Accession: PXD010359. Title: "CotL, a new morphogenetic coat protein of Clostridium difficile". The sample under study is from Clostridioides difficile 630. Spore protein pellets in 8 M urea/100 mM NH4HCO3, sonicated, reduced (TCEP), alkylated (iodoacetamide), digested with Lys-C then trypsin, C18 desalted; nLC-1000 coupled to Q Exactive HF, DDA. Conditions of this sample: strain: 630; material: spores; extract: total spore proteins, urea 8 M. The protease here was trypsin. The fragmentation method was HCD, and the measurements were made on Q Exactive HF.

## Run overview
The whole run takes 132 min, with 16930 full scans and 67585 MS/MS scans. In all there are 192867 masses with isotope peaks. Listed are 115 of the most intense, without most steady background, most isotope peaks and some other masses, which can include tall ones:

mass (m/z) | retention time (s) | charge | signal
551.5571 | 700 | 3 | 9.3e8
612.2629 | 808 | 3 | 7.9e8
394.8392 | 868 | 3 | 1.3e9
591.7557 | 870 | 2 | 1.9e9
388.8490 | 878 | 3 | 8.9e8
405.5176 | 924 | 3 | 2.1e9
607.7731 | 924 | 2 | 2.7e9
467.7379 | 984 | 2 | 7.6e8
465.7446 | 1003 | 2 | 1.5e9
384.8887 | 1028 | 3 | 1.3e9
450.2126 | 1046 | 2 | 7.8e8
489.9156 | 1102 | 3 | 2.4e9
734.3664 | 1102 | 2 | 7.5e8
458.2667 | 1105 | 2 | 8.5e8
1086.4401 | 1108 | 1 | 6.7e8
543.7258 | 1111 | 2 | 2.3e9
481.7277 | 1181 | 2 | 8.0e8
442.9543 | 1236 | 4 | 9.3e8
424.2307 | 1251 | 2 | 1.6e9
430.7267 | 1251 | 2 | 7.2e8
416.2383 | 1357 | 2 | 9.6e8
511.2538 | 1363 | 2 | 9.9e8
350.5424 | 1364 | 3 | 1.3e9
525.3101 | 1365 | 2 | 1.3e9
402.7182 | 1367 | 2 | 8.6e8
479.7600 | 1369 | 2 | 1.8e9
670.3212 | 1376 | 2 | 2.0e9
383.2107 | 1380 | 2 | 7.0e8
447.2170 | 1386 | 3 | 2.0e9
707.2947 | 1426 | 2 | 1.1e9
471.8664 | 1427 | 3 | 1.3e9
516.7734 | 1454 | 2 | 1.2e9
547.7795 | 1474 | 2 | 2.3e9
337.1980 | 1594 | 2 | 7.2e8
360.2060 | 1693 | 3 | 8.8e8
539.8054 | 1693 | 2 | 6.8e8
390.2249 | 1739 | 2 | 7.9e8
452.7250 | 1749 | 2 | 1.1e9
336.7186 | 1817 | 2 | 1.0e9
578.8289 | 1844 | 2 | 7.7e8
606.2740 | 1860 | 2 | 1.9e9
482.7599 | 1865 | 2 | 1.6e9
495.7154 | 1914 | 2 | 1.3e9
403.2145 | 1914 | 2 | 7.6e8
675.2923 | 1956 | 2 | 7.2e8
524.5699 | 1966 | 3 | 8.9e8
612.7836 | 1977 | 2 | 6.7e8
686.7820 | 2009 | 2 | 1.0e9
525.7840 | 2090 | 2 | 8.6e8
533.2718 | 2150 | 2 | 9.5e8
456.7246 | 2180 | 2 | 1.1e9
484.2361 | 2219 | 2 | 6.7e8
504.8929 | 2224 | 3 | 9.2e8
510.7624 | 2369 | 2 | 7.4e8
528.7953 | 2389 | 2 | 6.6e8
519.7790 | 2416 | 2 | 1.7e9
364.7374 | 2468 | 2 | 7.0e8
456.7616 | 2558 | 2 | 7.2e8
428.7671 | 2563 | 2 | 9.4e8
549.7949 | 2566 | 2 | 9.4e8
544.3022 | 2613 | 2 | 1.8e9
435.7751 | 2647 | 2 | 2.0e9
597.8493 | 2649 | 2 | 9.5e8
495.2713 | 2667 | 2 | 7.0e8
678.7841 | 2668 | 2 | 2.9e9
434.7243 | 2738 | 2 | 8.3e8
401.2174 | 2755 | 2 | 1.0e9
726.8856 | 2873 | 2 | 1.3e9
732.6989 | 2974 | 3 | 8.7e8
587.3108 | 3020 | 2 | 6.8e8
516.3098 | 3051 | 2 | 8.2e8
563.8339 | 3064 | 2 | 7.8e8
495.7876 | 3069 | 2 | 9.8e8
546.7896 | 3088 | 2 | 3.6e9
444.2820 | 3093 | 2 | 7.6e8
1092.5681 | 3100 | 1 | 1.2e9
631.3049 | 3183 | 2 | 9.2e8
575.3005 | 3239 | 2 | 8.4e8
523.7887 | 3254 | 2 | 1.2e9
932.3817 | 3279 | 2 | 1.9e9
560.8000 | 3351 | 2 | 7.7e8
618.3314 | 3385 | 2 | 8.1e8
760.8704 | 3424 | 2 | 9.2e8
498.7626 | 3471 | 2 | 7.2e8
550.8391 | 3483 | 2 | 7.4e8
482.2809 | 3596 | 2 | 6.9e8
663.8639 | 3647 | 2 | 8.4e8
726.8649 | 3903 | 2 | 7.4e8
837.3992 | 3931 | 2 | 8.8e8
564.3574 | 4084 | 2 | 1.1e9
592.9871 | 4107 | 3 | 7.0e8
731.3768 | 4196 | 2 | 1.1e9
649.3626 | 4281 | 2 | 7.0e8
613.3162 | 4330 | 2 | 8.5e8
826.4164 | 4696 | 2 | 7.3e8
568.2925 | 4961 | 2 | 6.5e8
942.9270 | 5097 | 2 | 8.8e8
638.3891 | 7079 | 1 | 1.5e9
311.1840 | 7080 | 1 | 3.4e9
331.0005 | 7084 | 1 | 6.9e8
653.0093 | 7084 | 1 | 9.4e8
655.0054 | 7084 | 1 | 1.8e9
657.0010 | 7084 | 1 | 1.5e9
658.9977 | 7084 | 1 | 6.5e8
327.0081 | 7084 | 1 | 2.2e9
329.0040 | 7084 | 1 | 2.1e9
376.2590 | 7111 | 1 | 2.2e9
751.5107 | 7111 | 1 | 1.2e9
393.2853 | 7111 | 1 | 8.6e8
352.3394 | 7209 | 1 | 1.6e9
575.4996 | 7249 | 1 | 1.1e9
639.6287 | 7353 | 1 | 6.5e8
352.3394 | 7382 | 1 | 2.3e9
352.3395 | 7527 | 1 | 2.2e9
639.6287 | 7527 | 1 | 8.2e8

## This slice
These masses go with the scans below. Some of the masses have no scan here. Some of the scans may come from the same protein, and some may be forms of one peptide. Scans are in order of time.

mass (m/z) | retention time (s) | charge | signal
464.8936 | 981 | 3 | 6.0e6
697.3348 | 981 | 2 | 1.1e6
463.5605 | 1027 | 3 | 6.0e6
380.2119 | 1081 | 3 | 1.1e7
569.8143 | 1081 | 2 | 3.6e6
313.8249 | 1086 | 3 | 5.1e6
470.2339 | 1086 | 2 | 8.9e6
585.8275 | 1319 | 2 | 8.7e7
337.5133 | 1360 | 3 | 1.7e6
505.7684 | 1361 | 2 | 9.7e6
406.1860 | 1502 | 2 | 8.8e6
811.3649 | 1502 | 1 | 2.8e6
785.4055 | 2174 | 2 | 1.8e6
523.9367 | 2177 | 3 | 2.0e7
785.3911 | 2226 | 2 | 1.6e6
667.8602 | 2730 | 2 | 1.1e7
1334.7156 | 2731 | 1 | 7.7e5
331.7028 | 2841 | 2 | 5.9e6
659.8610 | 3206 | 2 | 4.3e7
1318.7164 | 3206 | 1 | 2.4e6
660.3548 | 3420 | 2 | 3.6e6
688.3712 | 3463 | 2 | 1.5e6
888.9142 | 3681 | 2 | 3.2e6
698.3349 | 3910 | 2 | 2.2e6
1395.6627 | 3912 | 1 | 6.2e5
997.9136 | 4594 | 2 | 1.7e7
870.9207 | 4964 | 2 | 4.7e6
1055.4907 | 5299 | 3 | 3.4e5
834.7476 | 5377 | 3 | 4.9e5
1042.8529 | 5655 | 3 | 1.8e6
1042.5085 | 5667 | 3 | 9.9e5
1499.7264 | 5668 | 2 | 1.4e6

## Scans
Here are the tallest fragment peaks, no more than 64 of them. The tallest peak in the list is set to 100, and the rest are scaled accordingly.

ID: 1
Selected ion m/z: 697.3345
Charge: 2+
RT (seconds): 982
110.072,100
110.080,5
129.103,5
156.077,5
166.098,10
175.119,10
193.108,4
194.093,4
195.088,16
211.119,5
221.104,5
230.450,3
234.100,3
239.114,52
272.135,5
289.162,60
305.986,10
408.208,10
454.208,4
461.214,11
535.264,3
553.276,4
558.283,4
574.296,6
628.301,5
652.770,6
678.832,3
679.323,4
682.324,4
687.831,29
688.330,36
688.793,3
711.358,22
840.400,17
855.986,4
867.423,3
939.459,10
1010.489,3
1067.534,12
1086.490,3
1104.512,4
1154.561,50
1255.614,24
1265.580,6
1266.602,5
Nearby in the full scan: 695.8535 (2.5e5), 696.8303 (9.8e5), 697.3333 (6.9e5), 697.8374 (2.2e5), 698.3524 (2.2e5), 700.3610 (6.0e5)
Proposed sequence: HTSGAVEHLGDNR as its M+1 isotope
Assignment confidence: 99%
From: Tellurium resistance protein terD (terD, Q186I7)
Explained peaks: Imm-H 110.072; y1 175.119; a2 211.119; b2-H2O 221.104; b2 239.114; y2-NH3 272.135; y2 289.162; b5 454.208; y4 461.214; b6-H2O 535.264; b6 553.276; y5 574.296; y12++ 628.301; b7 682.324; prec-H2O++ 687.831; prec-NH3++ 688.330; y6 711.358; y7 840.400; y8 939.459; y9 1010.489; y10 1067.534; b11-H2O 1086.490; b11 1104.512; y11 1154.561; y12 1255.614

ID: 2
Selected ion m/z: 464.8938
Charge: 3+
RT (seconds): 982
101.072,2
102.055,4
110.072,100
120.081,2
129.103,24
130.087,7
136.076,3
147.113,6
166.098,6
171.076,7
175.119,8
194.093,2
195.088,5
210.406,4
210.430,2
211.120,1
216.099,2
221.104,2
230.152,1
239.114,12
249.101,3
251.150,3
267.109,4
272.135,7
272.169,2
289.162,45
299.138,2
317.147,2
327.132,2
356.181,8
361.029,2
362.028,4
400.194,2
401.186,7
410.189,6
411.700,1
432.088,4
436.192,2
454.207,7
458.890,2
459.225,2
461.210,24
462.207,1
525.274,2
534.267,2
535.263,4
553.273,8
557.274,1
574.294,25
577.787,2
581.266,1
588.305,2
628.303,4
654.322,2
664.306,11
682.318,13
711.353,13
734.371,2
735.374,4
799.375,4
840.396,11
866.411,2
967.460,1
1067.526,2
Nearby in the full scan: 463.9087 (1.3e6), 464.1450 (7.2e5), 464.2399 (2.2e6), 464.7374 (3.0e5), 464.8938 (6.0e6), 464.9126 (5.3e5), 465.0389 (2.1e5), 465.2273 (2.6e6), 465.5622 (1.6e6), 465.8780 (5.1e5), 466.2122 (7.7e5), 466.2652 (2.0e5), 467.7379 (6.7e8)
Proposed sequence: HTSGAVEHLGDNR
Assignment confidence: 99%
From: Tellurium resistance protein terD (terD, Q186I7)
Explained peaks: Imm-E 102.055; Imm-H 110.072; y1 175.119; a2 211.120; int SGA 216.099; b2-H2O 221.104; b2 239.114; int EH-H2O 249.101; int HL 251.150; int EH 267.109; y2-NH3 272.135; y2 289.162; int TSGA 317.147; y6++ 356.181; b8-H2O++ 401.186; b8++ 410.189; y7-H2O++ 411.700; b5-H2O 436.192; b5 454.207; prec-H2O+++ 458.890; prec-H2O+++ iso1 459.225; y4 461.210; y10++ 534.267; b6-H2O 535.263; b6 553.273; y5-NH3 557.274; y5 574.294; y11++ 577.787; y12++ 628.303; a7 654.322; b7-H2O 664.306; b7 682.318; y6 711.353; y7 840.396; y10 1067.526

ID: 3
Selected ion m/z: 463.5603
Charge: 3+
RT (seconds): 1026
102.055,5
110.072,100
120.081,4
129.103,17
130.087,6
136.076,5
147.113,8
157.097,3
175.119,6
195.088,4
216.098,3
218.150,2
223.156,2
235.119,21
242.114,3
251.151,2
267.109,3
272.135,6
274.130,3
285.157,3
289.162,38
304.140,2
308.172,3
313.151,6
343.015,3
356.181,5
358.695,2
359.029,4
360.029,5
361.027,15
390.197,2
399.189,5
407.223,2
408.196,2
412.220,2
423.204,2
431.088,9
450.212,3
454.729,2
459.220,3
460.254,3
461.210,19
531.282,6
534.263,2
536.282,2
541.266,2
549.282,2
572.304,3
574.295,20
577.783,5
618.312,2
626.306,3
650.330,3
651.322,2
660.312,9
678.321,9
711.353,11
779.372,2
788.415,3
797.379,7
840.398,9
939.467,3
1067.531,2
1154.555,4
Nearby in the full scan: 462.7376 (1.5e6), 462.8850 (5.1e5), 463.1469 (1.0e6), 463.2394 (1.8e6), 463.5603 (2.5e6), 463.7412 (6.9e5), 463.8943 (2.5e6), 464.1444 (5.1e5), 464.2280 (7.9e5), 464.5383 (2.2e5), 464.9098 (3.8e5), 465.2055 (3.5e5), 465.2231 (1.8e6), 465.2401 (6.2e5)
Proposed sequence: HPSGAVEHLGDNR
Assignment confidence: 99%
From: a variant or close relative of Tellurium resistance protein terD (terD, Q186I7)
Explained peaks: Imm-E 102.055; Imm-H 110.072; y1 175.119; int SGA 216.098; int HL-CO 223.156; b2 235.119; int PSG 242.114; int HL 251.151; int EH 267.109; y2-NH3 272.135; y2 289.162; b3-H2O 304.140; int HLG 308.172; int PSGA 313.151; y6++ 356.181; b8-H2O++ 399.189; b8++ 408.196; int PSGAV 412.220; b5 450.212; y4 461.210; y10++ 534.263; int PSGAVE 541.266; b6 549.282; y5 574.295; y11++ 577.783; y12++ 626.306; a7 650.330; b7-H2O 660.312; b7 678.321; y6 711.353; y7 840.398; y8 939.467; y10 1067.531; y11 1154.555

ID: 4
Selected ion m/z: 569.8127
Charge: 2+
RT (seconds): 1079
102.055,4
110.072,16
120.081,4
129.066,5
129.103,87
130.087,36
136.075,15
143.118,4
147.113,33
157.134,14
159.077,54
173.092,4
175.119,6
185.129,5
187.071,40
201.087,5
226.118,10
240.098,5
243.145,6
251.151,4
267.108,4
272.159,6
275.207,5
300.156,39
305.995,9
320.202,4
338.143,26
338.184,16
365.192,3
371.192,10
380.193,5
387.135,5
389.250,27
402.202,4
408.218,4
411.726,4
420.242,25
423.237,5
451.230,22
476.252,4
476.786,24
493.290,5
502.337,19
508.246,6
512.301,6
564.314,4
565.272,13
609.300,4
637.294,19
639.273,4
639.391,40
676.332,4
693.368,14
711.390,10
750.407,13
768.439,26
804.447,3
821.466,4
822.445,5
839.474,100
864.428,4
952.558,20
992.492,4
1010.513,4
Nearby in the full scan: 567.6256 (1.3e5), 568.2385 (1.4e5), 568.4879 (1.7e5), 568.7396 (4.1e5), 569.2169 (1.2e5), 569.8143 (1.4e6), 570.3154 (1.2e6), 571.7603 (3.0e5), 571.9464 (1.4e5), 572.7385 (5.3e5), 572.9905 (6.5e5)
Proposed sequence: DAIAEHINKK
Assignment confidence: 99%
From: Aminotransferase (CD630_28280, Q183R4)
Explained peaks: Imm-E 102.055; Imm-H 110.072; y1-H2O 129.103; y1-NH3 130.087; y1 147.113; int AI-CO 157.134; a2 159.077; int AE-CO 173.092; int AI 185.129; b2 187.071; int AE 201.087; int NK 243.145; int HI 251.151; int EH 267.108; a3 272.159; y2 275.207; b3 300.156; y5++ 320.202; int AEH 338.143; int HIN 365.192; b4 371.192; int EHI 380.193; y3 389.250; y7-NH3++ 411.726; y7++ 420.242; int IAEH 451.230; y8++ 476.786; int HINK 493.290; y4 502.337; y9++ 512.301; a6 609.300; b6 637.294; y5 639.391; y6 768.439; y7-H2O 821.466; y7-NH3 822.445; y7 839.474; b8 864.428; y8 952.558

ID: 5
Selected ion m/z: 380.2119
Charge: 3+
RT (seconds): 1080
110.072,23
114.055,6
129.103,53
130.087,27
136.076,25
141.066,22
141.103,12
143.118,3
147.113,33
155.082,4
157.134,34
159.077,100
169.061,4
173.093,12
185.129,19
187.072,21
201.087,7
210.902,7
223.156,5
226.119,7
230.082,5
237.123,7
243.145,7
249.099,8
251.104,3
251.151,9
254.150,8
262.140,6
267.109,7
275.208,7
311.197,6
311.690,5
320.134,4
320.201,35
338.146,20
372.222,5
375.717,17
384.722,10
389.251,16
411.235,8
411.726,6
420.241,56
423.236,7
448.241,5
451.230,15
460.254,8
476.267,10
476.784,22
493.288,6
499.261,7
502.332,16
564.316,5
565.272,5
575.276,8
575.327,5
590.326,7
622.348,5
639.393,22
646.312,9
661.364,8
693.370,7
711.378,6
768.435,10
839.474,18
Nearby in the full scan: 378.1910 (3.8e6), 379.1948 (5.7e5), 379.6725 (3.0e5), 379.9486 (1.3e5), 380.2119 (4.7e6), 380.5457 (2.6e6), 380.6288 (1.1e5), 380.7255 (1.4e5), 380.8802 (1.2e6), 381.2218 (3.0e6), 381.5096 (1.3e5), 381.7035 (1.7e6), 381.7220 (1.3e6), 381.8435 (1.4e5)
The same neutral mass as scan 4, in a different charge state and at about the same time. The peaks in common include that scan's y3, y4, y5, y5++, y6, y7, y7++ and y8++.
Proposed sequence: DAIAEHINKK
Assignment confidence: 99%
From: Aminotransferase (CD630_28280, Q183R4)
Explained peaks: Imm-H 110.072; y1-H2O 129.103; y1-NH3 130.087; y1 147.113; int AI-CO 157.134; a2 159.077; b2-H2O 169.061; int AE-CO 173.093; int AI 185.129; b2 187.072; int AE 201.087; int HI-CO 223.156; int NK 243.145; int EH-H2O 249.099; int HI 251.151; int EH 267.109; y2 275.208; y5-NH3++ 311.690; int AEH-H2O 320.134; y5++ 320.201; int AEH 338.146; y3-NH3 372.222; y6-H2O++ 375.717; y6++ 384.722; y3 389.251; y7-H2O++ 411.235; y7-NH3++ 411.726; y7++ 420.241; int IAEH 451.230; y8++ 476.784; int HINK 493.288; y4 502.332; y5 639.393; y6 768.435; y7 839.474

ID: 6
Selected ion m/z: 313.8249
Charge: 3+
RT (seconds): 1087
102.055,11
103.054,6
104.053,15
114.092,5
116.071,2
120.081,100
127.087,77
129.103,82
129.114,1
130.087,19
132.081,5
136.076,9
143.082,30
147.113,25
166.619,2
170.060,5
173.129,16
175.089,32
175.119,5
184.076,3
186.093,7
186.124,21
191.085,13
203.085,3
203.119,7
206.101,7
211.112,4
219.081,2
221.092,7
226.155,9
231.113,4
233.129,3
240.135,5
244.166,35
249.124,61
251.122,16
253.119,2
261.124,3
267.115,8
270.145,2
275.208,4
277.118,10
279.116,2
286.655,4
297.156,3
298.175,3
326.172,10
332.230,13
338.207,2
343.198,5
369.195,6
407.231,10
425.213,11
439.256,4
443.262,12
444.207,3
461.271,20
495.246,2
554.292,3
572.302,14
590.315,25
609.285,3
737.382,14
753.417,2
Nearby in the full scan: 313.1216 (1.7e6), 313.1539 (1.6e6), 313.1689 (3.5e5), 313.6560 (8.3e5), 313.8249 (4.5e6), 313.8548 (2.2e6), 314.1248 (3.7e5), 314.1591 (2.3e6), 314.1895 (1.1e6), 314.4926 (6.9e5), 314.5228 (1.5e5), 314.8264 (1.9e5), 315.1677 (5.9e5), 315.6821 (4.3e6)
Proposed sequence: AMFEEGKK
Assignment confidence: 99%
From: Aminotransferase (CD630_28280, Q183R4)
Explained peaks: Imm-E 102.055; Imm-M 104.053; Imm-F 120.081; y1-H2O 129.103; y1-NH3 130.087; y1 147.113; y3++ 166.619; a2 175.089; b2 203.085; y2 275.208; y5-H2O++ 286.655; y3 332.230; y6++ 369.195; y4-H2O 443.262; int EEGK 444.207; y4 461.271; y5-H2O 572.302; y5 590.315; y6 737.382

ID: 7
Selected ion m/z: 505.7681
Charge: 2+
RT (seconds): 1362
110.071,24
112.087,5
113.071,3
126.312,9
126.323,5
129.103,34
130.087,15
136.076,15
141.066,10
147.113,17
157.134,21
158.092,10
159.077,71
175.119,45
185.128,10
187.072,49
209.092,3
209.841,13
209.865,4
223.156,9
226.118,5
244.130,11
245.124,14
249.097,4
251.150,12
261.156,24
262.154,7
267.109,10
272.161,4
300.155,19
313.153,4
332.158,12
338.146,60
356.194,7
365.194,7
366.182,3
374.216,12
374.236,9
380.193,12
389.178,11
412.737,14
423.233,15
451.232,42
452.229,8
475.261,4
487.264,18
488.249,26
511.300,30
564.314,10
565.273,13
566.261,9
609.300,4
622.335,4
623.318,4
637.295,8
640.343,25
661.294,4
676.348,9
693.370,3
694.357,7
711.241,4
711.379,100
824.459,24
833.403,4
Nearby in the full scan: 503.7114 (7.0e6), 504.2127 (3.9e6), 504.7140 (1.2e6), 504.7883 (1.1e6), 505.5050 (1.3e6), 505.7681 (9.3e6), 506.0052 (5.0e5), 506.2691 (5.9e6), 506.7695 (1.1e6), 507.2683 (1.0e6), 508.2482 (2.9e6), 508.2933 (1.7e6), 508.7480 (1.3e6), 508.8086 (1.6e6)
Compared with scan 4, the neutral mass is about 128.09 Da lighter. Shared peaks include that scan's b2, b3, b6 and y1. Moved by the same mass, divided by the ion's charge: that scan's y3 to 261.156 (y2 here), y5 to 511.300 (y4 here), y6 to 640.343 (y5 here), y7 to 711.379 (y6 here), y7++ to 356.194 (y6++ here).
Proposed sequence: DAIAEHINK
Assignment confidence: 99%
From: Aminotransferase (CD630_28280, Q183R4)
Explained peaks: Imm-H 110.071; y1-H2O 129.103; y1-NH3 130.087; y1 147.113; int AI-CO 157.134; a2 159.077; int AI 185.128; b2 187.072; int HI-CO 223.156; y2-NH3 244.130; int EH-H2O 249.097; int HI 251.150; y2 261.156; int EH 267.109; a3 272.161; b3 300.155; int AEH 338.146; y6++ 356.194; int HIN 365.194; y3 374.236; int EHI 380.193; y7++ 412.737; int IAEH 451.232; y4 511.300; a6 609.300; y5-H2O 622.335; y5-NH3 623.318; b6 637.295; y5 640.343; y6-H2O 693.370; y6-NH3 694.357; y6 711.379; y7 824.459

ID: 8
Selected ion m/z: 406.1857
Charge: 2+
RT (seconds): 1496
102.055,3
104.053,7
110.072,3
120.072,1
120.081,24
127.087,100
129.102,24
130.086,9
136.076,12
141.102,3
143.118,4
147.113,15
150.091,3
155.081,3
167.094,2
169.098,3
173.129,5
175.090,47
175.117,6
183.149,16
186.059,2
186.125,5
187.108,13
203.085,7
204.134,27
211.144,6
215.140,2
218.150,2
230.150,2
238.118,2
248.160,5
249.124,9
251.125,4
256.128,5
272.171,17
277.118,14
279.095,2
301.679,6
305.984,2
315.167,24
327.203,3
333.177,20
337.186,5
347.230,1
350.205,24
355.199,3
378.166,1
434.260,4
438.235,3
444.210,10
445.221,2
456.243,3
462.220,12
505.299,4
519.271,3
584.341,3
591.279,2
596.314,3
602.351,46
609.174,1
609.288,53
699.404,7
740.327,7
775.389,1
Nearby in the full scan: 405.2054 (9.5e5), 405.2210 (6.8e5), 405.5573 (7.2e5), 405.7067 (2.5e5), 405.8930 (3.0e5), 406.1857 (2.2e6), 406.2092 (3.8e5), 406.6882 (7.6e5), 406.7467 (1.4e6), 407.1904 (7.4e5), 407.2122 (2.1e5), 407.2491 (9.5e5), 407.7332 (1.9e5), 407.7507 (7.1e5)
Compared with scan 6, this peptide measures about 128.10 Da lighter. Shared peaks include that scan's b2 and y1. Shifted by that mass: that scan's y3 to 204.134 (y2 here), y4 to 333.177 (y3 here), y5 to 462.220 (y4 here), y6 to 609.288 (y5 here).
Proposed sequence: AMFEEGK
Assignment confidence: 99%
From: Aminotransferase (CD630_28280, Q183R4)
Explained peaks: Imm-E 102.055; Imm-M 104.053; Imm-F 120.081; y1-H2O 129.102; y1-NH3 130.086; y1 147.113; a2 175.090; y2-H2O 186.125; y2-NH3 187.108; b2 203.085; y2 204.134; int FE-CO 249.124; int FE 277.118; y3-H2O 315.167; y3 333.177; y4-H2O 444.210; y4 462.220; y5-H2O 591.279; y5 609.288; y6 740.327

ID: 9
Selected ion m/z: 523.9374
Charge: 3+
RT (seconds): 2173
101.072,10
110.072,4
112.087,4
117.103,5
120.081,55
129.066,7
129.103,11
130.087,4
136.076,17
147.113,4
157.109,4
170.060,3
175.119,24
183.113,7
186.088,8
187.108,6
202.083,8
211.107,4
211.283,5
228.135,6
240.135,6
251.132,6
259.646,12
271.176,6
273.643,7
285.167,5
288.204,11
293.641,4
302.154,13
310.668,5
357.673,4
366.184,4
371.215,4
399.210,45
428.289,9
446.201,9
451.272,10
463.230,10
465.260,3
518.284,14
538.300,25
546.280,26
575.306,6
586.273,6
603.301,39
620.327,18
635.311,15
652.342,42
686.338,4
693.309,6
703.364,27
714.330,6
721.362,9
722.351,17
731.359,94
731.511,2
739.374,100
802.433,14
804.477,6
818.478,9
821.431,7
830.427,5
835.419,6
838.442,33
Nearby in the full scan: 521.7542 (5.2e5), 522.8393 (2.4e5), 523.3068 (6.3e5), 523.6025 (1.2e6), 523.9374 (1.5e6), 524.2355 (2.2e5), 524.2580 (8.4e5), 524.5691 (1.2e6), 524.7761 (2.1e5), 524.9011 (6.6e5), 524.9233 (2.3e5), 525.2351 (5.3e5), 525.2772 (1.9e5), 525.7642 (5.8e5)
Proposed sequence: RQNFGQVSNSYIR as its M+1 isotope
Assignment confidence: 99%
From: Tellurium resistance protein terD (terD, Q186I7)
Explained peaks: Imm-Q 101.072; Imm-R-NH3 112.087; Imm-F 120.081; Imm-Y 136.076; y1-H2O 157.109; y1 175.119; int GQ 186.088; int VS 187.108; int SN 202.083; int QV 228.135; y2-NH3 271.176; b4++ 273.643; b2 285.167; y2 288.204; b5-NH3++ 293.641; b5++ 302.154; b6-NH3++ 357.673; b6++ 366.184; a3 371.215; b3 399.210; y3 451.272; a4 518.284; y4 538.300; b4 546.280; a5 575.306; b5-NH3 586.273; b5 603.301; y5-NH3 635.311; y5 652.342; a6 703.364; b6-NH3 714.330; y6-H2O 721.362; y6-NH3 722.351; b6 731.359; y6 739.374; a7 802.433; b7 830.427; y7 838.442

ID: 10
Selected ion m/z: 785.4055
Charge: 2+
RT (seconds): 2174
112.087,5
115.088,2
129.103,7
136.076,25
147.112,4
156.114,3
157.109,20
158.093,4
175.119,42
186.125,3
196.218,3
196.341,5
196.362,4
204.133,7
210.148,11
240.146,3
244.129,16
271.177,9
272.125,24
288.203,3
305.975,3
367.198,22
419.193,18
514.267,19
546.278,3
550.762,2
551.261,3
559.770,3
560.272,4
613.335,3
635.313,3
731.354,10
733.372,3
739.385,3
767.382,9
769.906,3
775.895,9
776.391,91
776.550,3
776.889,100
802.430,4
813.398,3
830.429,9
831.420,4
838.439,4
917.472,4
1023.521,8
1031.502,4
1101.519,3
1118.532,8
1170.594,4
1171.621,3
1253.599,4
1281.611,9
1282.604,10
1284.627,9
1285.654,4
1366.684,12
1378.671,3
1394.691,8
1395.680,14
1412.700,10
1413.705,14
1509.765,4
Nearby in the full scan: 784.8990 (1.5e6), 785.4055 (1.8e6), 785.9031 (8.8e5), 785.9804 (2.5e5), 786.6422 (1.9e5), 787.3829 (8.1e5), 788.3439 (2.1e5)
Proposed sequence: RQNFGQVSNSYIR as its M+1 isotope
Assignment confidence: 99%
From: Tellurium resistance protein terD (terD, Q186I7)
Explained peaks: Imm-R-NH3 112.087; Imm-Y 136.076; y1-H2O 157.109; y1-NH3 158.093; y1 175.119; y2-NH3 271.177; y2 288.203; b4 546.278; b10-H2O++ 550.762; b10-NH3++ 551.261; b10++ 559.770; b10++ iso1 560.272; y5-NH3 635.313; b6 731.354; y6 739.385; prec-H2O++ 775.895; prec-NH3++ 776.391; prec-NH3++ iso1 776.889; a7 802.430; b7-NH3 813.398; b7 830.429; y7 838.439; b8 917.472; y9 1023.521; b9 1031.502; b10-NH3 1101.519; b10 1118.532; y10 1170.594; a11 1253.599; b11 1281.611; b11 iso1 1282.604; y11 1284.627; a12 1366.684; b12 1394.691; y12-NH3 1395.680; y12 1412.700; y12 iso1 1413.705

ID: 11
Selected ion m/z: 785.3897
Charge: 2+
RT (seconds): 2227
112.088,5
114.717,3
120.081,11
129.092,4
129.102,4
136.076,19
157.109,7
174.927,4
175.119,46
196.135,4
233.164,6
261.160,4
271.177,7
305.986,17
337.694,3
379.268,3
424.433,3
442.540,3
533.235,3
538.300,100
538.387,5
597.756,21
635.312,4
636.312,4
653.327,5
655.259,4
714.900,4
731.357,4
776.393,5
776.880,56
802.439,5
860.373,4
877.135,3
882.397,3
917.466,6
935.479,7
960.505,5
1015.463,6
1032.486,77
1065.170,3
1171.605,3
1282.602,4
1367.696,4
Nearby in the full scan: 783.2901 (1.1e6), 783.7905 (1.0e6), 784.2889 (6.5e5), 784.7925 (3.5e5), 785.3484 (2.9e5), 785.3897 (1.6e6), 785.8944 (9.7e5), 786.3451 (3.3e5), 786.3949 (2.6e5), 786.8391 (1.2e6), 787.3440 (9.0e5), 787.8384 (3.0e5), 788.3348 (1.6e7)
Proposed sequence: RQNFGQVSN(deam)SYIR
Assignment confidence: 80%
From: Tellurium resistance protein terD (terD, Q186I7), if the peptide is right
Explained peaks: Imm-R-NH3 112.088; Imm-F 120.081; Imm-Y 136.076; y1-H2O 157.109; y1 175.119; y2-NH3 271.177; y4 538.300; y5-H2O 635.312; y5 653.327; b6 731.357; prec-H2O++ 776.393; prec-NH3++ 776.880; b8 917.466; b9-NH3 1015.463; b9 1032.486

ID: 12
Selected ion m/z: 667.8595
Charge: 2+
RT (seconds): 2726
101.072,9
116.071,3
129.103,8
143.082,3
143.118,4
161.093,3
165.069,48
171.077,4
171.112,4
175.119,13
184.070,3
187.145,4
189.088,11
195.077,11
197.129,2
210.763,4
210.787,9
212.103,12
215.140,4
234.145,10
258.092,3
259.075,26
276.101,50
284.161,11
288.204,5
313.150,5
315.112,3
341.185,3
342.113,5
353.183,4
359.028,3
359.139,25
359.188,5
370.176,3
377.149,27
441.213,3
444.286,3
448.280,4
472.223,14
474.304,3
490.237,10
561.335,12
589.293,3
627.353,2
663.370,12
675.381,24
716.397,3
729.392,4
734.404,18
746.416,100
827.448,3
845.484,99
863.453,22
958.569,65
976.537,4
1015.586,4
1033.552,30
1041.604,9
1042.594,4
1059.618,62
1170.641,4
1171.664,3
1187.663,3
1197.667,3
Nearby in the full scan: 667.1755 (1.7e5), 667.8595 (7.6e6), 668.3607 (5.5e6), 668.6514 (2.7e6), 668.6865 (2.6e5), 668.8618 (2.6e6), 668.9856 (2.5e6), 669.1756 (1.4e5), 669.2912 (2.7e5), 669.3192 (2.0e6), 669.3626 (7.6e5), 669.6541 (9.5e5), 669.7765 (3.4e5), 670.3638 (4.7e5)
Proposed sequence: M(ox)QTLVANSSVIR
Assignment confidence: 99%
From: Aminotransferase (CD630_28280, Q183R4)
Explained peaks: Imm-Q 101.072; int VA-CO 143.118; int VA 171.112; y1 175.119; int TL-CO 187.145; int TL-H2O 197.129; b2-CH4SO 212.103; int TL 215.140; b2-H2O 258.092; b2-NH3 259.075; b2 276.101; y2 288.204; b3-CH4SO 313.150; b3-H2O 359.139; b3 377.149; b4-H2O 472.223; y4 474.304; b4 490.237; y5 561.335; y6 675.381; y7-NH3 729.392; y7 746.416; y8 845.484; y9 958.569; y10-H2O 1041.604; y10-NH3 1042.594; y10 1059.618; y11-NH3 1170.641

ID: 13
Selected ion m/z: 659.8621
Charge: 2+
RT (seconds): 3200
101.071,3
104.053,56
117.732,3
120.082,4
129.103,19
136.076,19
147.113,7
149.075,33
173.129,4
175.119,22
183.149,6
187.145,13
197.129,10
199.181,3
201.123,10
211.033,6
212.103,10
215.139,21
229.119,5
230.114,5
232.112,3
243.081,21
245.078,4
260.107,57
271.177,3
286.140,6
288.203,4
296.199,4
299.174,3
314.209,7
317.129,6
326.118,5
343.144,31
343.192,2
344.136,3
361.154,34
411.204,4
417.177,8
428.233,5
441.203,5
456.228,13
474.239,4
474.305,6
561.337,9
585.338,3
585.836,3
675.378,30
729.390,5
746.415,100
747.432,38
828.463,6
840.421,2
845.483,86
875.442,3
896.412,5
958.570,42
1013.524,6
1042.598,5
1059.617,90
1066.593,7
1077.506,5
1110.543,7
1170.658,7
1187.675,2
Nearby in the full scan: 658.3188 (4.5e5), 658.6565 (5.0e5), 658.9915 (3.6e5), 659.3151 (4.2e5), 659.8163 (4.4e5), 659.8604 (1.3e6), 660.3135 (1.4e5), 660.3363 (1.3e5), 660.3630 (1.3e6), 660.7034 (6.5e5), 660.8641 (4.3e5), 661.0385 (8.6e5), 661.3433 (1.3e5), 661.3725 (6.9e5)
Against scan 12, this peptide measures about 15.99 Da lighter. The peaks in common include that scan's y2, y4, y5, y6, y7, y8, y9 and y10. Shifted by that mass: that scan's b2 to 260.107, b3 to 361.154, b4 to 474.239.
Proposed sequence: MQTLVANSSVIR
Assignment confidence: 99%
From: Aminotransferase (CD630_28280, Q183R4)
Explained peaks: Imm-Q 101.071; Imm-M 104.053; y1 175.119; int TL-CO 187.145; int TL-H2O 197.129; int QT-H2O 212.103; int TL 215.139; int QT 230.114; a2 232.112; b2-NH3 243.081; b2 260.107; y2-NH3 271.177; y2 288.203; int TLV-H2O 296.199; int TLV 314.209; b3-H2O 343.144; b3 361.154; b4-H2O 456.228; b4 474.239; y4 474.305; y5 561.337; y11-H2O++ 585.338; y11-H2O++ iso1 585.836; y6 675.378; y7-NH3 729.390; y7 746.415; y8-NH3 828.463; y8 845.483; y9 958.570; y10-NH3 1042.598; y10 1059.617; y11-NH3 1170.658; y11 1187.675

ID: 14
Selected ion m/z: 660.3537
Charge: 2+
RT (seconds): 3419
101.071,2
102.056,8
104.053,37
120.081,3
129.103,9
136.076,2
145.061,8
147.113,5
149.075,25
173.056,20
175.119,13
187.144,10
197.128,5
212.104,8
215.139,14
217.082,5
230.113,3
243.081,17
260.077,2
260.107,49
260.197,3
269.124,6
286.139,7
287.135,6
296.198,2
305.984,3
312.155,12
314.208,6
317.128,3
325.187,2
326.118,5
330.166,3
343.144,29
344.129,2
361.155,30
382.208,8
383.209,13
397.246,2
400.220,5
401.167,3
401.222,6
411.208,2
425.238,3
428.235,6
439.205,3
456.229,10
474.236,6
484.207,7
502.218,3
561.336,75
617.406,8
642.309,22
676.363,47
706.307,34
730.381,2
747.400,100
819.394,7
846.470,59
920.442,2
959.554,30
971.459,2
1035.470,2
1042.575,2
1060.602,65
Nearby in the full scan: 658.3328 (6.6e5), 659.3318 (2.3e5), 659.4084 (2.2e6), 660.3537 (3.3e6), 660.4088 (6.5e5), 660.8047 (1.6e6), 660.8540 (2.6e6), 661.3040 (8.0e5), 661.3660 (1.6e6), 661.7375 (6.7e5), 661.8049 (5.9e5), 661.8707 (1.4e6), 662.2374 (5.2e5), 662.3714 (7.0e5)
Against scan 13, the neutral mass is about 0.98 Da heavier. Recurring here: scan 13's b2, b3, b4, y1 and y5. Shifted by that mass: scan 13's y6 to 676.363, y7 to 747.400, y8 to 846.470, y9 to 959.554, y10 to 1060.602.
Proposed sequence: MQTLVAN(deam)SSVIR
Assignment confidence: 99%
From: Aminotransferase (CD630_28280, Q183R4)
Explained peaks: Imm-Q 101.071; Imm-M 104.053; y1 175.119; int TL-CO 187.144; int TL-H2O 197.128; int QT-H2O 212.104; int TL 215.139; int QT 230.113; b2-NH3 243.081; b2 260.107; int VAN(deam) 286.139; int TLV-H2O 296.198; int TLV 314.208; b3-H2O 343.144; b3-NH3 344.129; b3 361.155; b4-H2O 456.229; b4 474.236; y5 561.336; y6 676.363; y7-NH3 730.381; y7 747.400; y8 846.470; y9 959.554; y10 1060.602

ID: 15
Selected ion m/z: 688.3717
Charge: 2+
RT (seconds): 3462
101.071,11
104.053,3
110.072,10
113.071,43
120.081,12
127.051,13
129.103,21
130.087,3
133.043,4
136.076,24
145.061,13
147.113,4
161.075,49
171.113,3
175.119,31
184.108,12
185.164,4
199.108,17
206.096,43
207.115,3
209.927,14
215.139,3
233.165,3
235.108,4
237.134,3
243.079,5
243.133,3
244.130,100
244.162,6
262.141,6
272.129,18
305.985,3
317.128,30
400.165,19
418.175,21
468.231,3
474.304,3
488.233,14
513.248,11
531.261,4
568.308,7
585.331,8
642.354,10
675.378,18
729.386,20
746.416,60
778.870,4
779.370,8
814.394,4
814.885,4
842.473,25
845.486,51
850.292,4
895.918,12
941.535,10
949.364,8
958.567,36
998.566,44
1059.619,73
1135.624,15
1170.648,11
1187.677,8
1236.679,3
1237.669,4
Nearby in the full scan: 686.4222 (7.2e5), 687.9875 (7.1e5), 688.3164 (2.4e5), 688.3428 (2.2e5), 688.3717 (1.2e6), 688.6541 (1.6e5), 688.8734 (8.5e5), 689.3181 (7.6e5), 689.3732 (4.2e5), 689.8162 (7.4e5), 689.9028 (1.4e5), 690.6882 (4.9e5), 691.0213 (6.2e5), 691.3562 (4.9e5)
Relative to scan 13, the neutral mass is about 57.02 Da heavier. The peaks in common include scan 13's y1, y4, y6, y7, y8, y9, y10 and y11. Shifted by that mass: scan 13's b2 to 317.128, b3 to 418.175, b4 to 531.261.
Proposed sequence: (cam)-MQTLVANSSVIR
Assignment confidence: 80%
Alternatives: M(cam)QTLVANSSVIR (prob. 10%)
The fragments leave the site open.
From: Aminotransferase (CD630_28280, Q183R4)
Explained peaks for the first candidate: Imm-Q 101.071; Imm-M 104.053; a1 161.075; int VA 171.113; y1 175.119; int TL 215.139; b2 317.128; b3-H2O 400.165; b3 418.175; y4 474.304; b4-H2O 513.248; b4 531.261; y11-H2O++ 585.331; y6 675.378; y7-NH3 729.386; y7 746.416; y8 845.486; y9-NH3 941.535; y9 958.567; y10 1059.619; y11-NH3 1170.648; y11 1187.677

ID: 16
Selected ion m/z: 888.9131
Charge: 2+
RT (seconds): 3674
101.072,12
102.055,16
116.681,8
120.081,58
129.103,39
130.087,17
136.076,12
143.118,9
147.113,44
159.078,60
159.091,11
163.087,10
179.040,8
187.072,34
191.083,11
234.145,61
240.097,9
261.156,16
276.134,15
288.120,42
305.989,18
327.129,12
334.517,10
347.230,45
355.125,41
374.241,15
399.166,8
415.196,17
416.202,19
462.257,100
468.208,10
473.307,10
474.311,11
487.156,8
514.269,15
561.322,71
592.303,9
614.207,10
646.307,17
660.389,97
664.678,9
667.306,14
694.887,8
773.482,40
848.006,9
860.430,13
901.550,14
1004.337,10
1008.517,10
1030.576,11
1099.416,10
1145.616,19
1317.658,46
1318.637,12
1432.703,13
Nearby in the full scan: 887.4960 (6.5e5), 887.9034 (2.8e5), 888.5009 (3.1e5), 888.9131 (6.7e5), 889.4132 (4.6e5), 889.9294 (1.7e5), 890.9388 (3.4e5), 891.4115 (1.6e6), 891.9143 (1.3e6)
Proposed sequence: TGEGDGDDEQIVVDLSK
Assignment confidence: 99%
From: Tellurium resistance protein terD (terD, Q186I7)
Explained peaks: Imm-Q 101.072; Imm-E 102.055; y1-H2O 129.103; y1-NH3 130.087; y1 147.113; b2 159.078; int GE 187.072; y2 234.145; b3 288.120; b4-H2O 327.129; y3 347.230; y4 462.257; y5 561.322; b7-H2O 614.207; y6 660.389; y7 773.482; y8 901.550; b10 1004.337; y9 1030.576; b11-H2O 1099.416; y10 1145.616; y12 1317.658; y13 1432.703

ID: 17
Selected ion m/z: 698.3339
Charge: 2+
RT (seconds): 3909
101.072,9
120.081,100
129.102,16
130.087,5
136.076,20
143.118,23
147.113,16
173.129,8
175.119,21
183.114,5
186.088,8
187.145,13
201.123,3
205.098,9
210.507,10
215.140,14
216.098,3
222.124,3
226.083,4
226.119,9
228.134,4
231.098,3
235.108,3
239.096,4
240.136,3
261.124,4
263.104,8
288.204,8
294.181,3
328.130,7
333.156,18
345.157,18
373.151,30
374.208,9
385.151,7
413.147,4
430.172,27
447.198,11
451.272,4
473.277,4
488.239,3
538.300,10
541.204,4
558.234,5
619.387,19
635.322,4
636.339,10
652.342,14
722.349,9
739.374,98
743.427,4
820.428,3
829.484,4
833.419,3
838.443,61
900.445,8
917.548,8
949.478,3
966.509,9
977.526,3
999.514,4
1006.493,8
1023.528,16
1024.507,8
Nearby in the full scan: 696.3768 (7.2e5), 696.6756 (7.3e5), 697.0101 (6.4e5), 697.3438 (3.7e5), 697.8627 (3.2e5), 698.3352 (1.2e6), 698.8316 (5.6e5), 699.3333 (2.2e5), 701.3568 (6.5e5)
Proposed sequence: (pyro)-QNFGQVSNSYIR
Assignment confidence: 99%
From: Tellurium resistance protein terD (terD, Q186I7)
Explained peaks: Imm-Q 101.072; Imm-F 120.081; Imm-Y 136.076; y1 175.119; int GQ 186.088; int FG 205.098; b2 226.083; int QV 228.134; y2 288.204; int FGQ 333.156; a3 345.157; b3 373.151; b4-NH3 413.147; b4 430.172; int NFGQ 447.198; y3 451.272; y4 538.300; b5-NH3 541.204; b5 558.234; y5-NH3 635.322; y5 652.342; y6-NH3 722.349; y6 739.374; y7-H2O 820.428; y7 838.443; y8-NH3 949.478; y8 966.509; y9-NH3 1006.493; y9 1023.528

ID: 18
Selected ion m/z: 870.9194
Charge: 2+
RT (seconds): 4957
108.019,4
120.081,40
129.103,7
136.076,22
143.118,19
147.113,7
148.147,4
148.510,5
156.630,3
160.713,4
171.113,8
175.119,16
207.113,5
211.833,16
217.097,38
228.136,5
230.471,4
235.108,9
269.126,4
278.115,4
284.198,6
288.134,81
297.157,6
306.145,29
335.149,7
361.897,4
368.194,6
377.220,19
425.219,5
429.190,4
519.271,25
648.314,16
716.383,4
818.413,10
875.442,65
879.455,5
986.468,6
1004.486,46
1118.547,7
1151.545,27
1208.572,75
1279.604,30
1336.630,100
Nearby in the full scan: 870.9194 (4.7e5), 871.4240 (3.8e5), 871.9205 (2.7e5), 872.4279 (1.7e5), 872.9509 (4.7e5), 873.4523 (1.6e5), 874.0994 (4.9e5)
Proposed sequence: FSAVGAGFEGGLEALC(cam)R
Assignment confidence: 99%
From: a variant or close relative of Tellurium resistance protein terD (terD, Q186I7)
Explained peaks: Imm-F 120.081; int AV-CO 143.118; int AV 171.113; y1 175.119; a2 207.113; b2-H2O 217.097; int AVG 228.136; b2 235.108; b3-H2O 288.134; b3 306.145; y2 335.149; y4 519.271; y5 648.314; y7 818.413; y8 875.442; y9-H2O 986.468; y9 1004.486; y10 1151.545; y11 1208.572; y12 1279.604; y13 1336.630

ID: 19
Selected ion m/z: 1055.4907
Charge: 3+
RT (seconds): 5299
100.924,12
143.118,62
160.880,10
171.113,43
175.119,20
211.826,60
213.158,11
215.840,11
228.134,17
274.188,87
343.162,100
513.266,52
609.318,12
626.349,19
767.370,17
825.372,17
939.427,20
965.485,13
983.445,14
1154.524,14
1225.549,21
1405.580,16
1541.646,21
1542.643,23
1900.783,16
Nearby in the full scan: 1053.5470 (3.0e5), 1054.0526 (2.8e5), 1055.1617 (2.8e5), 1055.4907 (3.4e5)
Proposed sequence: AVINDILNEESPNLVHGYMN(deam)NSGYEDVR as its M+1 isotope
Assignment confidence: 75%
Alternatives: AVINDILNEESPNLVHGYMNN(deam)SGYEDVR as its M+1 isotope (prob. 10%); AVINDILNEESPN(deam)LVHGYMNNSGYEDVR as its M+1 isotope (prob. 5%)
From: Aminotransferase (CD630_28280, Q183R4)
Explained peaks for the first candidate: a2 143.118; b2 171.113; y1 175.119; int VI 213.158; int IN 228.134; y2 274.188; int IND 343.162; b5 513.266; b6-NH3 609.318; b6 626.349; y7 825.372; y8 939.427; b9-NH3 965.485; y17++ 983.445; y12 1405.580; y13 1542.643

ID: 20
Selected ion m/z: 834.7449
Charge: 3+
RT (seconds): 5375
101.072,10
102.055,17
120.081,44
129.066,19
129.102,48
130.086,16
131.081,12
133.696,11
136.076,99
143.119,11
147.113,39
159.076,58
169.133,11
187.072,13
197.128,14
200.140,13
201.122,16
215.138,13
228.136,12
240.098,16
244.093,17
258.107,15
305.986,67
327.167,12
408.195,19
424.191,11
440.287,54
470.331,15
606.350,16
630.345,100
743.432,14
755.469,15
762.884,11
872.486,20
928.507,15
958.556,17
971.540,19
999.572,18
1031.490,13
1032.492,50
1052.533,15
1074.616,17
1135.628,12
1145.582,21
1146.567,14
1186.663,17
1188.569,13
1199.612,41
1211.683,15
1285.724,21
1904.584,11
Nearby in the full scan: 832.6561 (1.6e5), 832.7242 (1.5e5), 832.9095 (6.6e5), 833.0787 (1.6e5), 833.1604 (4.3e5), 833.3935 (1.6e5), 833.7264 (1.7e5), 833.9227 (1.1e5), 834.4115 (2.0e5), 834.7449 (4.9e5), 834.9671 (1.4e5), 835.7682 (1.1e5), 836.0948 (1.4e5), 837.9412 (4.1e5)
Proposed sequence: TGEGDGDDEQIVVDLSKIPGEISK as its M+1 isotope
Assignment confidence: 85%
From: Tellurium resistance protein terD (terD, Q186I7)
Explained peaks: Imm-Q 101.072; Imm-E 102.055; y1-H2O 129.102; y1-NH3 130.086; a2 131.081; y1 147.113; b2 159.076; int GEG 244.093; int QIVV 440.287; y6 630.345; y7 743.432; y9 958.556; y11 1186.663; y12 1285.724

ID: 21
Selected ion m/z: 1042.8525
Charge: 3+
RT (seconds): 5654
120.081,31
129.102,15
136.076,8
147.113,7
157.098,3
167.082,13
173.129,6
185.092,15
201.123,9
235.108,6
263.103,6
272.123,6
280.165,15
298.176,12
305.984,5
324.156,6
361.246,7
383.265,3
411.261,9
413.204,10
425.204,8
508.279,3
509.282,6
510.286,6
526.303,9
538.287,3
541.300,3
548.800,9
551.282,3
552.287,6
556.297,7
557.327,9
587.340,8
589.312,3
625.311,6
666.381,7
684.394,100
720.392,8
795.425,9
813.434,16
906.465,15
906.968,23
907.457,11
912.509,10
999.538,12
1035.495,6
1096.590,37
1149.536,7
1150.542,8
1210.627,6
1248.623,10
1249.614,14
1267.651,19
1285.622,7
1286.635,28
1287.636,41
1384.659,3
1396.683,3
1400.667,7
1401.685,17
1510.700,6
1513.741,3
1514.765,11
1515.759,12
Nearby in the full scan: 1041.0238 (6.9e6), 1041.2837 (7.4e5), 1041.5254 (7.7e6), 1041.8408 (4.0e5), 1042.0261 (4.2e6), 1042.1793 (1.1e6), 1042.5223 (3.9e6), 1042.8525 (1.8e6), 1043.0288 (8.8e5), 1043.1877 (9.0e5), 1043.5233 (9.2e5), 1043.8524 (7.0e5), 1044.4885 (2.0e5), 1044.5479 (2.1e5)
Proposed sequence: KLSDIYGEENVFDFSIGNPSVEPPETIK as its M+2 isotope
Assignment confidence: 98%
From: Aminotransferase (CD630_28280, Q183R4)
Explained peaks: Imm-F 120.081; y1-H2O 129.102; Imm-Y 136.076; y1 147.113; int PS-CO 157.098; int PS-H2O 167.082; int LS-CO 173.129; int PS 185.092; int LS 201.123; int FS 235.108; int FD 263.103; int EPP 324.156; y3 361.246; int PSVE 413.204; int PPET 425.204; int PPETI 538.287; y10++ 548.800; b5 557.327; y5 587.340; y6-H2O 666.381; y6 684.394; b6 720.392; y7-H2O 795.425; y7 813.434; b8 906.465; y8 912.509; y9 999.538; b9 1035.495; y10 1096.590; b10 1149.536; b10 iso1 1150.542; y11 1210.627; b11 1248.623; y12 1267.651; b13 1510.700

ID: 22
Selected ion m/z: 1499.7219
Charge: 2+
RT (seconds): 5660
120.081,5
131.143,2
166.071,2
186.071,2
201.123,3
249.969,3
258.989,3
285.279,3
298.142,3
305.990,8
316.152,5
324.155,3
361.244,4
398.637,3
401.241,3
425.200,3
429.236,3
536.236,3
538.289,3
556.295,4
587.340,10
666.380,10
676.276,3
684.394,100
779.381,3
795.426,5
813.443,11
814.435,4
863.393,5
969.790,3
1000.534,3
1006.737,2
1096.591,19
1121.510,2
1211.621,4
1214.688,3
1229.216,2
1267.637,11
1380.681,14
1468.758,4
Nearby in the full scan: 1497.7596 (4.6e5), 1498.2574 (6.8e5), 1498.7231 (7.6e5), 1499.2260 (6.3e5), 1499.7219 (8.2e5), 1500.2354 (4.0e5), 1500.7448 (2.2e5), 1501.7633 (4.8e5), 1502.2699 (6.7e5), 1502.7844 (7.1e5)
Proposed sequence: LSDIYGEENVFDFSIGN(deam)PSVEPPETIK as its M+1 isotope
Assignment confidence: 75%
Alternatives: LSDIYGEEN(deam)VFDFSIGNPSVEPPETIK as its M+1 isotope (prob. 10%)
From: Aminotransferase (CD630_28280, Q183R4)
Explained peaks for the first candidate: Imm-F 120.081; b2 201.123; b3-H2O 298.142; b3 316.152; int EPP 324.155; y3 361.244; a4 401.241; b4 429.236; int PPETI 538.289; y5 587.340; y6-H2O 666.380; y6 684.394; y7-H2O 795.426; y7 813.443; y10 1096.591; y11 1211.621; y14 1468.758

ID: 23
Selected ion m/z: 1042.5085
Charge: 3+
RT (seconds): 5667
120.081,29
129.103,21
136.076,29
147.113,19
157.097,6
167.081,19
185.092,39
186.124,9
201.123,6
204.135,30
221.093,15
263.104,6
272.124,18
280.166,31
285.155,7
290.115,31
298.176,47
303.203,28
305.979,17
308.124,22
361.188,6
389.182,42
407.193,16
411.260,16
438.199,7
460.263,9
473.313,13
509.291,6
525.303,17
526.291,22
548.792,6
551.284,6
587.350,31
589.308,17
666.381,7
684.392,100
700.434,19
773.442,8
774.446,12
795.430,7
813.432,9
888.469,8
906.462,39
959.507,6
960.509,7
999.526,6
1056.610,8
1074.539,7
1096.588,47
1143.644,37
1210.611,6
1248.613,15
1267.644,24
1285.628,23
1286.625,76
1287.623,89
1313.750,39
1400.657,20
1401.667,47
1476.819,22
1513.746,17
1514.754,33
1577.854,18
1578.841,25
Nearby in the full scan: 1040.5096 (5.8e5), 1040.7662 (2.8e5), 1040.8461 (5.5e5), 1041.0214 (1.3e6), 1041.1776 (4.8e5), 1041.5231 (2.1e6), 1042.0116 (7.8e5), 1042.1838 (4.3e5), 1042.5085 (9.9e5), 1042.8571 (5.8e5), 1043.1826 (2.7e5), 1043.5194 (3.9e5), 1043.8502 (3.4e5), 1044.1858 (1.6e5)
Proposed sequence: KLSDIYGEENVFDFSIGNPSVEPPETIK as its M+1 isotope
Assignment confidence: 65%
Alternatives: KLSDIYGEEN(deam)VFDFSIGNPSVEPPETIK (prob. 15%); KLSDIYGEENVFDFSIGN(deam)PSVEPPETIK (prob. 10%)
A deamidated peptide is hard to tell from a heavier isotope of the unmodified one.
From: Aminotransferase (CD630_28280, Q183R4)
Explained peaks for the first candidate: Imm-F 120.081; y1-H2O 129.103; Imm-Y 136.076; y1 147.113; int IGN 285.155; int NVF 361.188; y10++ 548.792; y5 587.350; y6-H2O 666.381; y6 684.392; y7-H2O 795.430; y7 813.432; b8 906.462; y9 999.526; y10 1096.588; y11 1210.611; b11 1248.613; y12 1267.644

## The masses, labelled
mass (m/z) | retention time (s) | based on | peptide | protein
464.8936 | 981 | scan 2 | HTSGAVEHLGDNR | terD
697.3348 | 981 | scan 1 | HTSGAVEHLGDNR as its M+1 isotope | terD
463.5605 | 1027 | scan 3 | HPSGAVEHLGDNR | a variant or close relative of terD
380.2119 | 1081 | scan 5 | DAIAEHINKK | Aminotransferase (Q183R4)
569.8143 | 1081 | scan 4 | DAIAEHINKK | Aminotransferase (Q183R4)
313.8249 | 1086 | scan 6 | AMFEEGKK | Aminotransferase (Q183R4)
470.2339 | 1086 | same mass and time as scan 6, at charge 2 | AMFEEGKK | Aminotransferase (Q183R4)
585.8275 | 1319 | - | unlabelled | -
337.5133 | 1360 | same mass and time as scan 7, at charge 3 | DAIAEHINK | Aminotransferase (Q183R4)
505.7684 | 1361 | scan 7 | DAIAEHINK | Aminotransferase (Q183R4)
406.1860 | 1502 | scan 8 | AMFEEGK | Aminotransferase (Q183R4)
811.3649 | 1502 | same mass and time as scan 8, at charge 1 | AMFEEGK | Aminotransferase (Q183R4)
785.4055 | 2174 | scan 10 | RQNFGQVSNSYIR as its M+1 isotope | terD
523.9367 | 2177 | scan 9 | RQNFGQVSNSYIR as its M+1 isotope | terD
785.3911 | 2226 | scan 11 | RQNFGQVSN(deam)SYIR (uncertain) | terD, if the peptide is right
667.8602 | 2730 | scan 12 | M(ox)QTLVANSSVIR | Aminotransferase (Q183R4)
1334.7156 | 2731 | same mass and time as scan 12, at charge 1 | M(ox)QTLVANSSVIR | Aminotransferase (Q183R4)
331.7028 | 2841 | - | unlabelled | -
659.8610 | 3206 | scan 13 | MQTLVANSSVIR | Aminotransferase (Q183R4)
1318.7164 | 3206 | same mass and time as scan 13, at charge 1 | MQTLVANSSVIR | Aminotransferase (Q183R4)
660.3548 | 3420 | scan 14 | MQTLVAN(deam)SSVIR | Aminotransferase (Q183R4)
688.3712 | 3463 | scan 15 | (cam)-MQTLVANSSVIR (site uncertain) | Aminotransferase (Q183R4)
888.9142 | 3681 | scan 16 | TGEGDGDDEQIVVDLSK | terD
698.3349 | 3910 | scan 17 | (pyro)-QNFGQVSNSYIR | terD
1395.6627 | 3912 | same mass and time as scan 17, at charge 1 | (pyro)-QNFGQVSNSYIR | terD
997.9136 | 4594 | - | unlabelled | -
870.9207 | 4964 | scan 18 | FSAVGAGFEGGLEALC(cam)R | a variant or close relative of terD
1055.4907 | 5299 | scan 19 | AVINDILNEESPNLVHGYMN(deam)NSGYEDVR as its M+1 isotope (uncertain) | Aminotransferase (Q183R4)
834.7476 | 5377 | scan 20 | TGEGDGDDEQIVVDLSKIPGEISK as its M+1 isotope | terD
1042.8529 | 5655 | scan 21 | KLSDIYGEENVFDFSIGNPSVEPPETIK as its M+2 isotope | Aminotransferase (Q183R4)
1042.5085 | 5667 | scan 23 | KLSDIYGEENVFDFSIGNPSVEPPETIK as its M+1 isotope (uncertain) | Aminotransferase (Q183R4)
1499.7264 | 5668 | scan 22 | LSDIYGEENVFDFSIGN(deam)PSVEPPETIK as its M+1 isotope (uncertain) | Aminotransferase (Q183R4)

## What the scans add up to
- Scans 1, 2, 3, 9, 10, 16, 17, 18 and 20: 7 peptides of Tellurium resistance protein terD (terD, Q186I7) or of its close relatives. Scan 11 may belong here too.
- Scans 4, 5, 6, 7, 8, 12, 13, 14, 15, 19, 21, 22 and 23: 8 peptides of Aminotransferase (CD630_28280, Q183R4). These scans cover residues 9-93 of its 399 residues.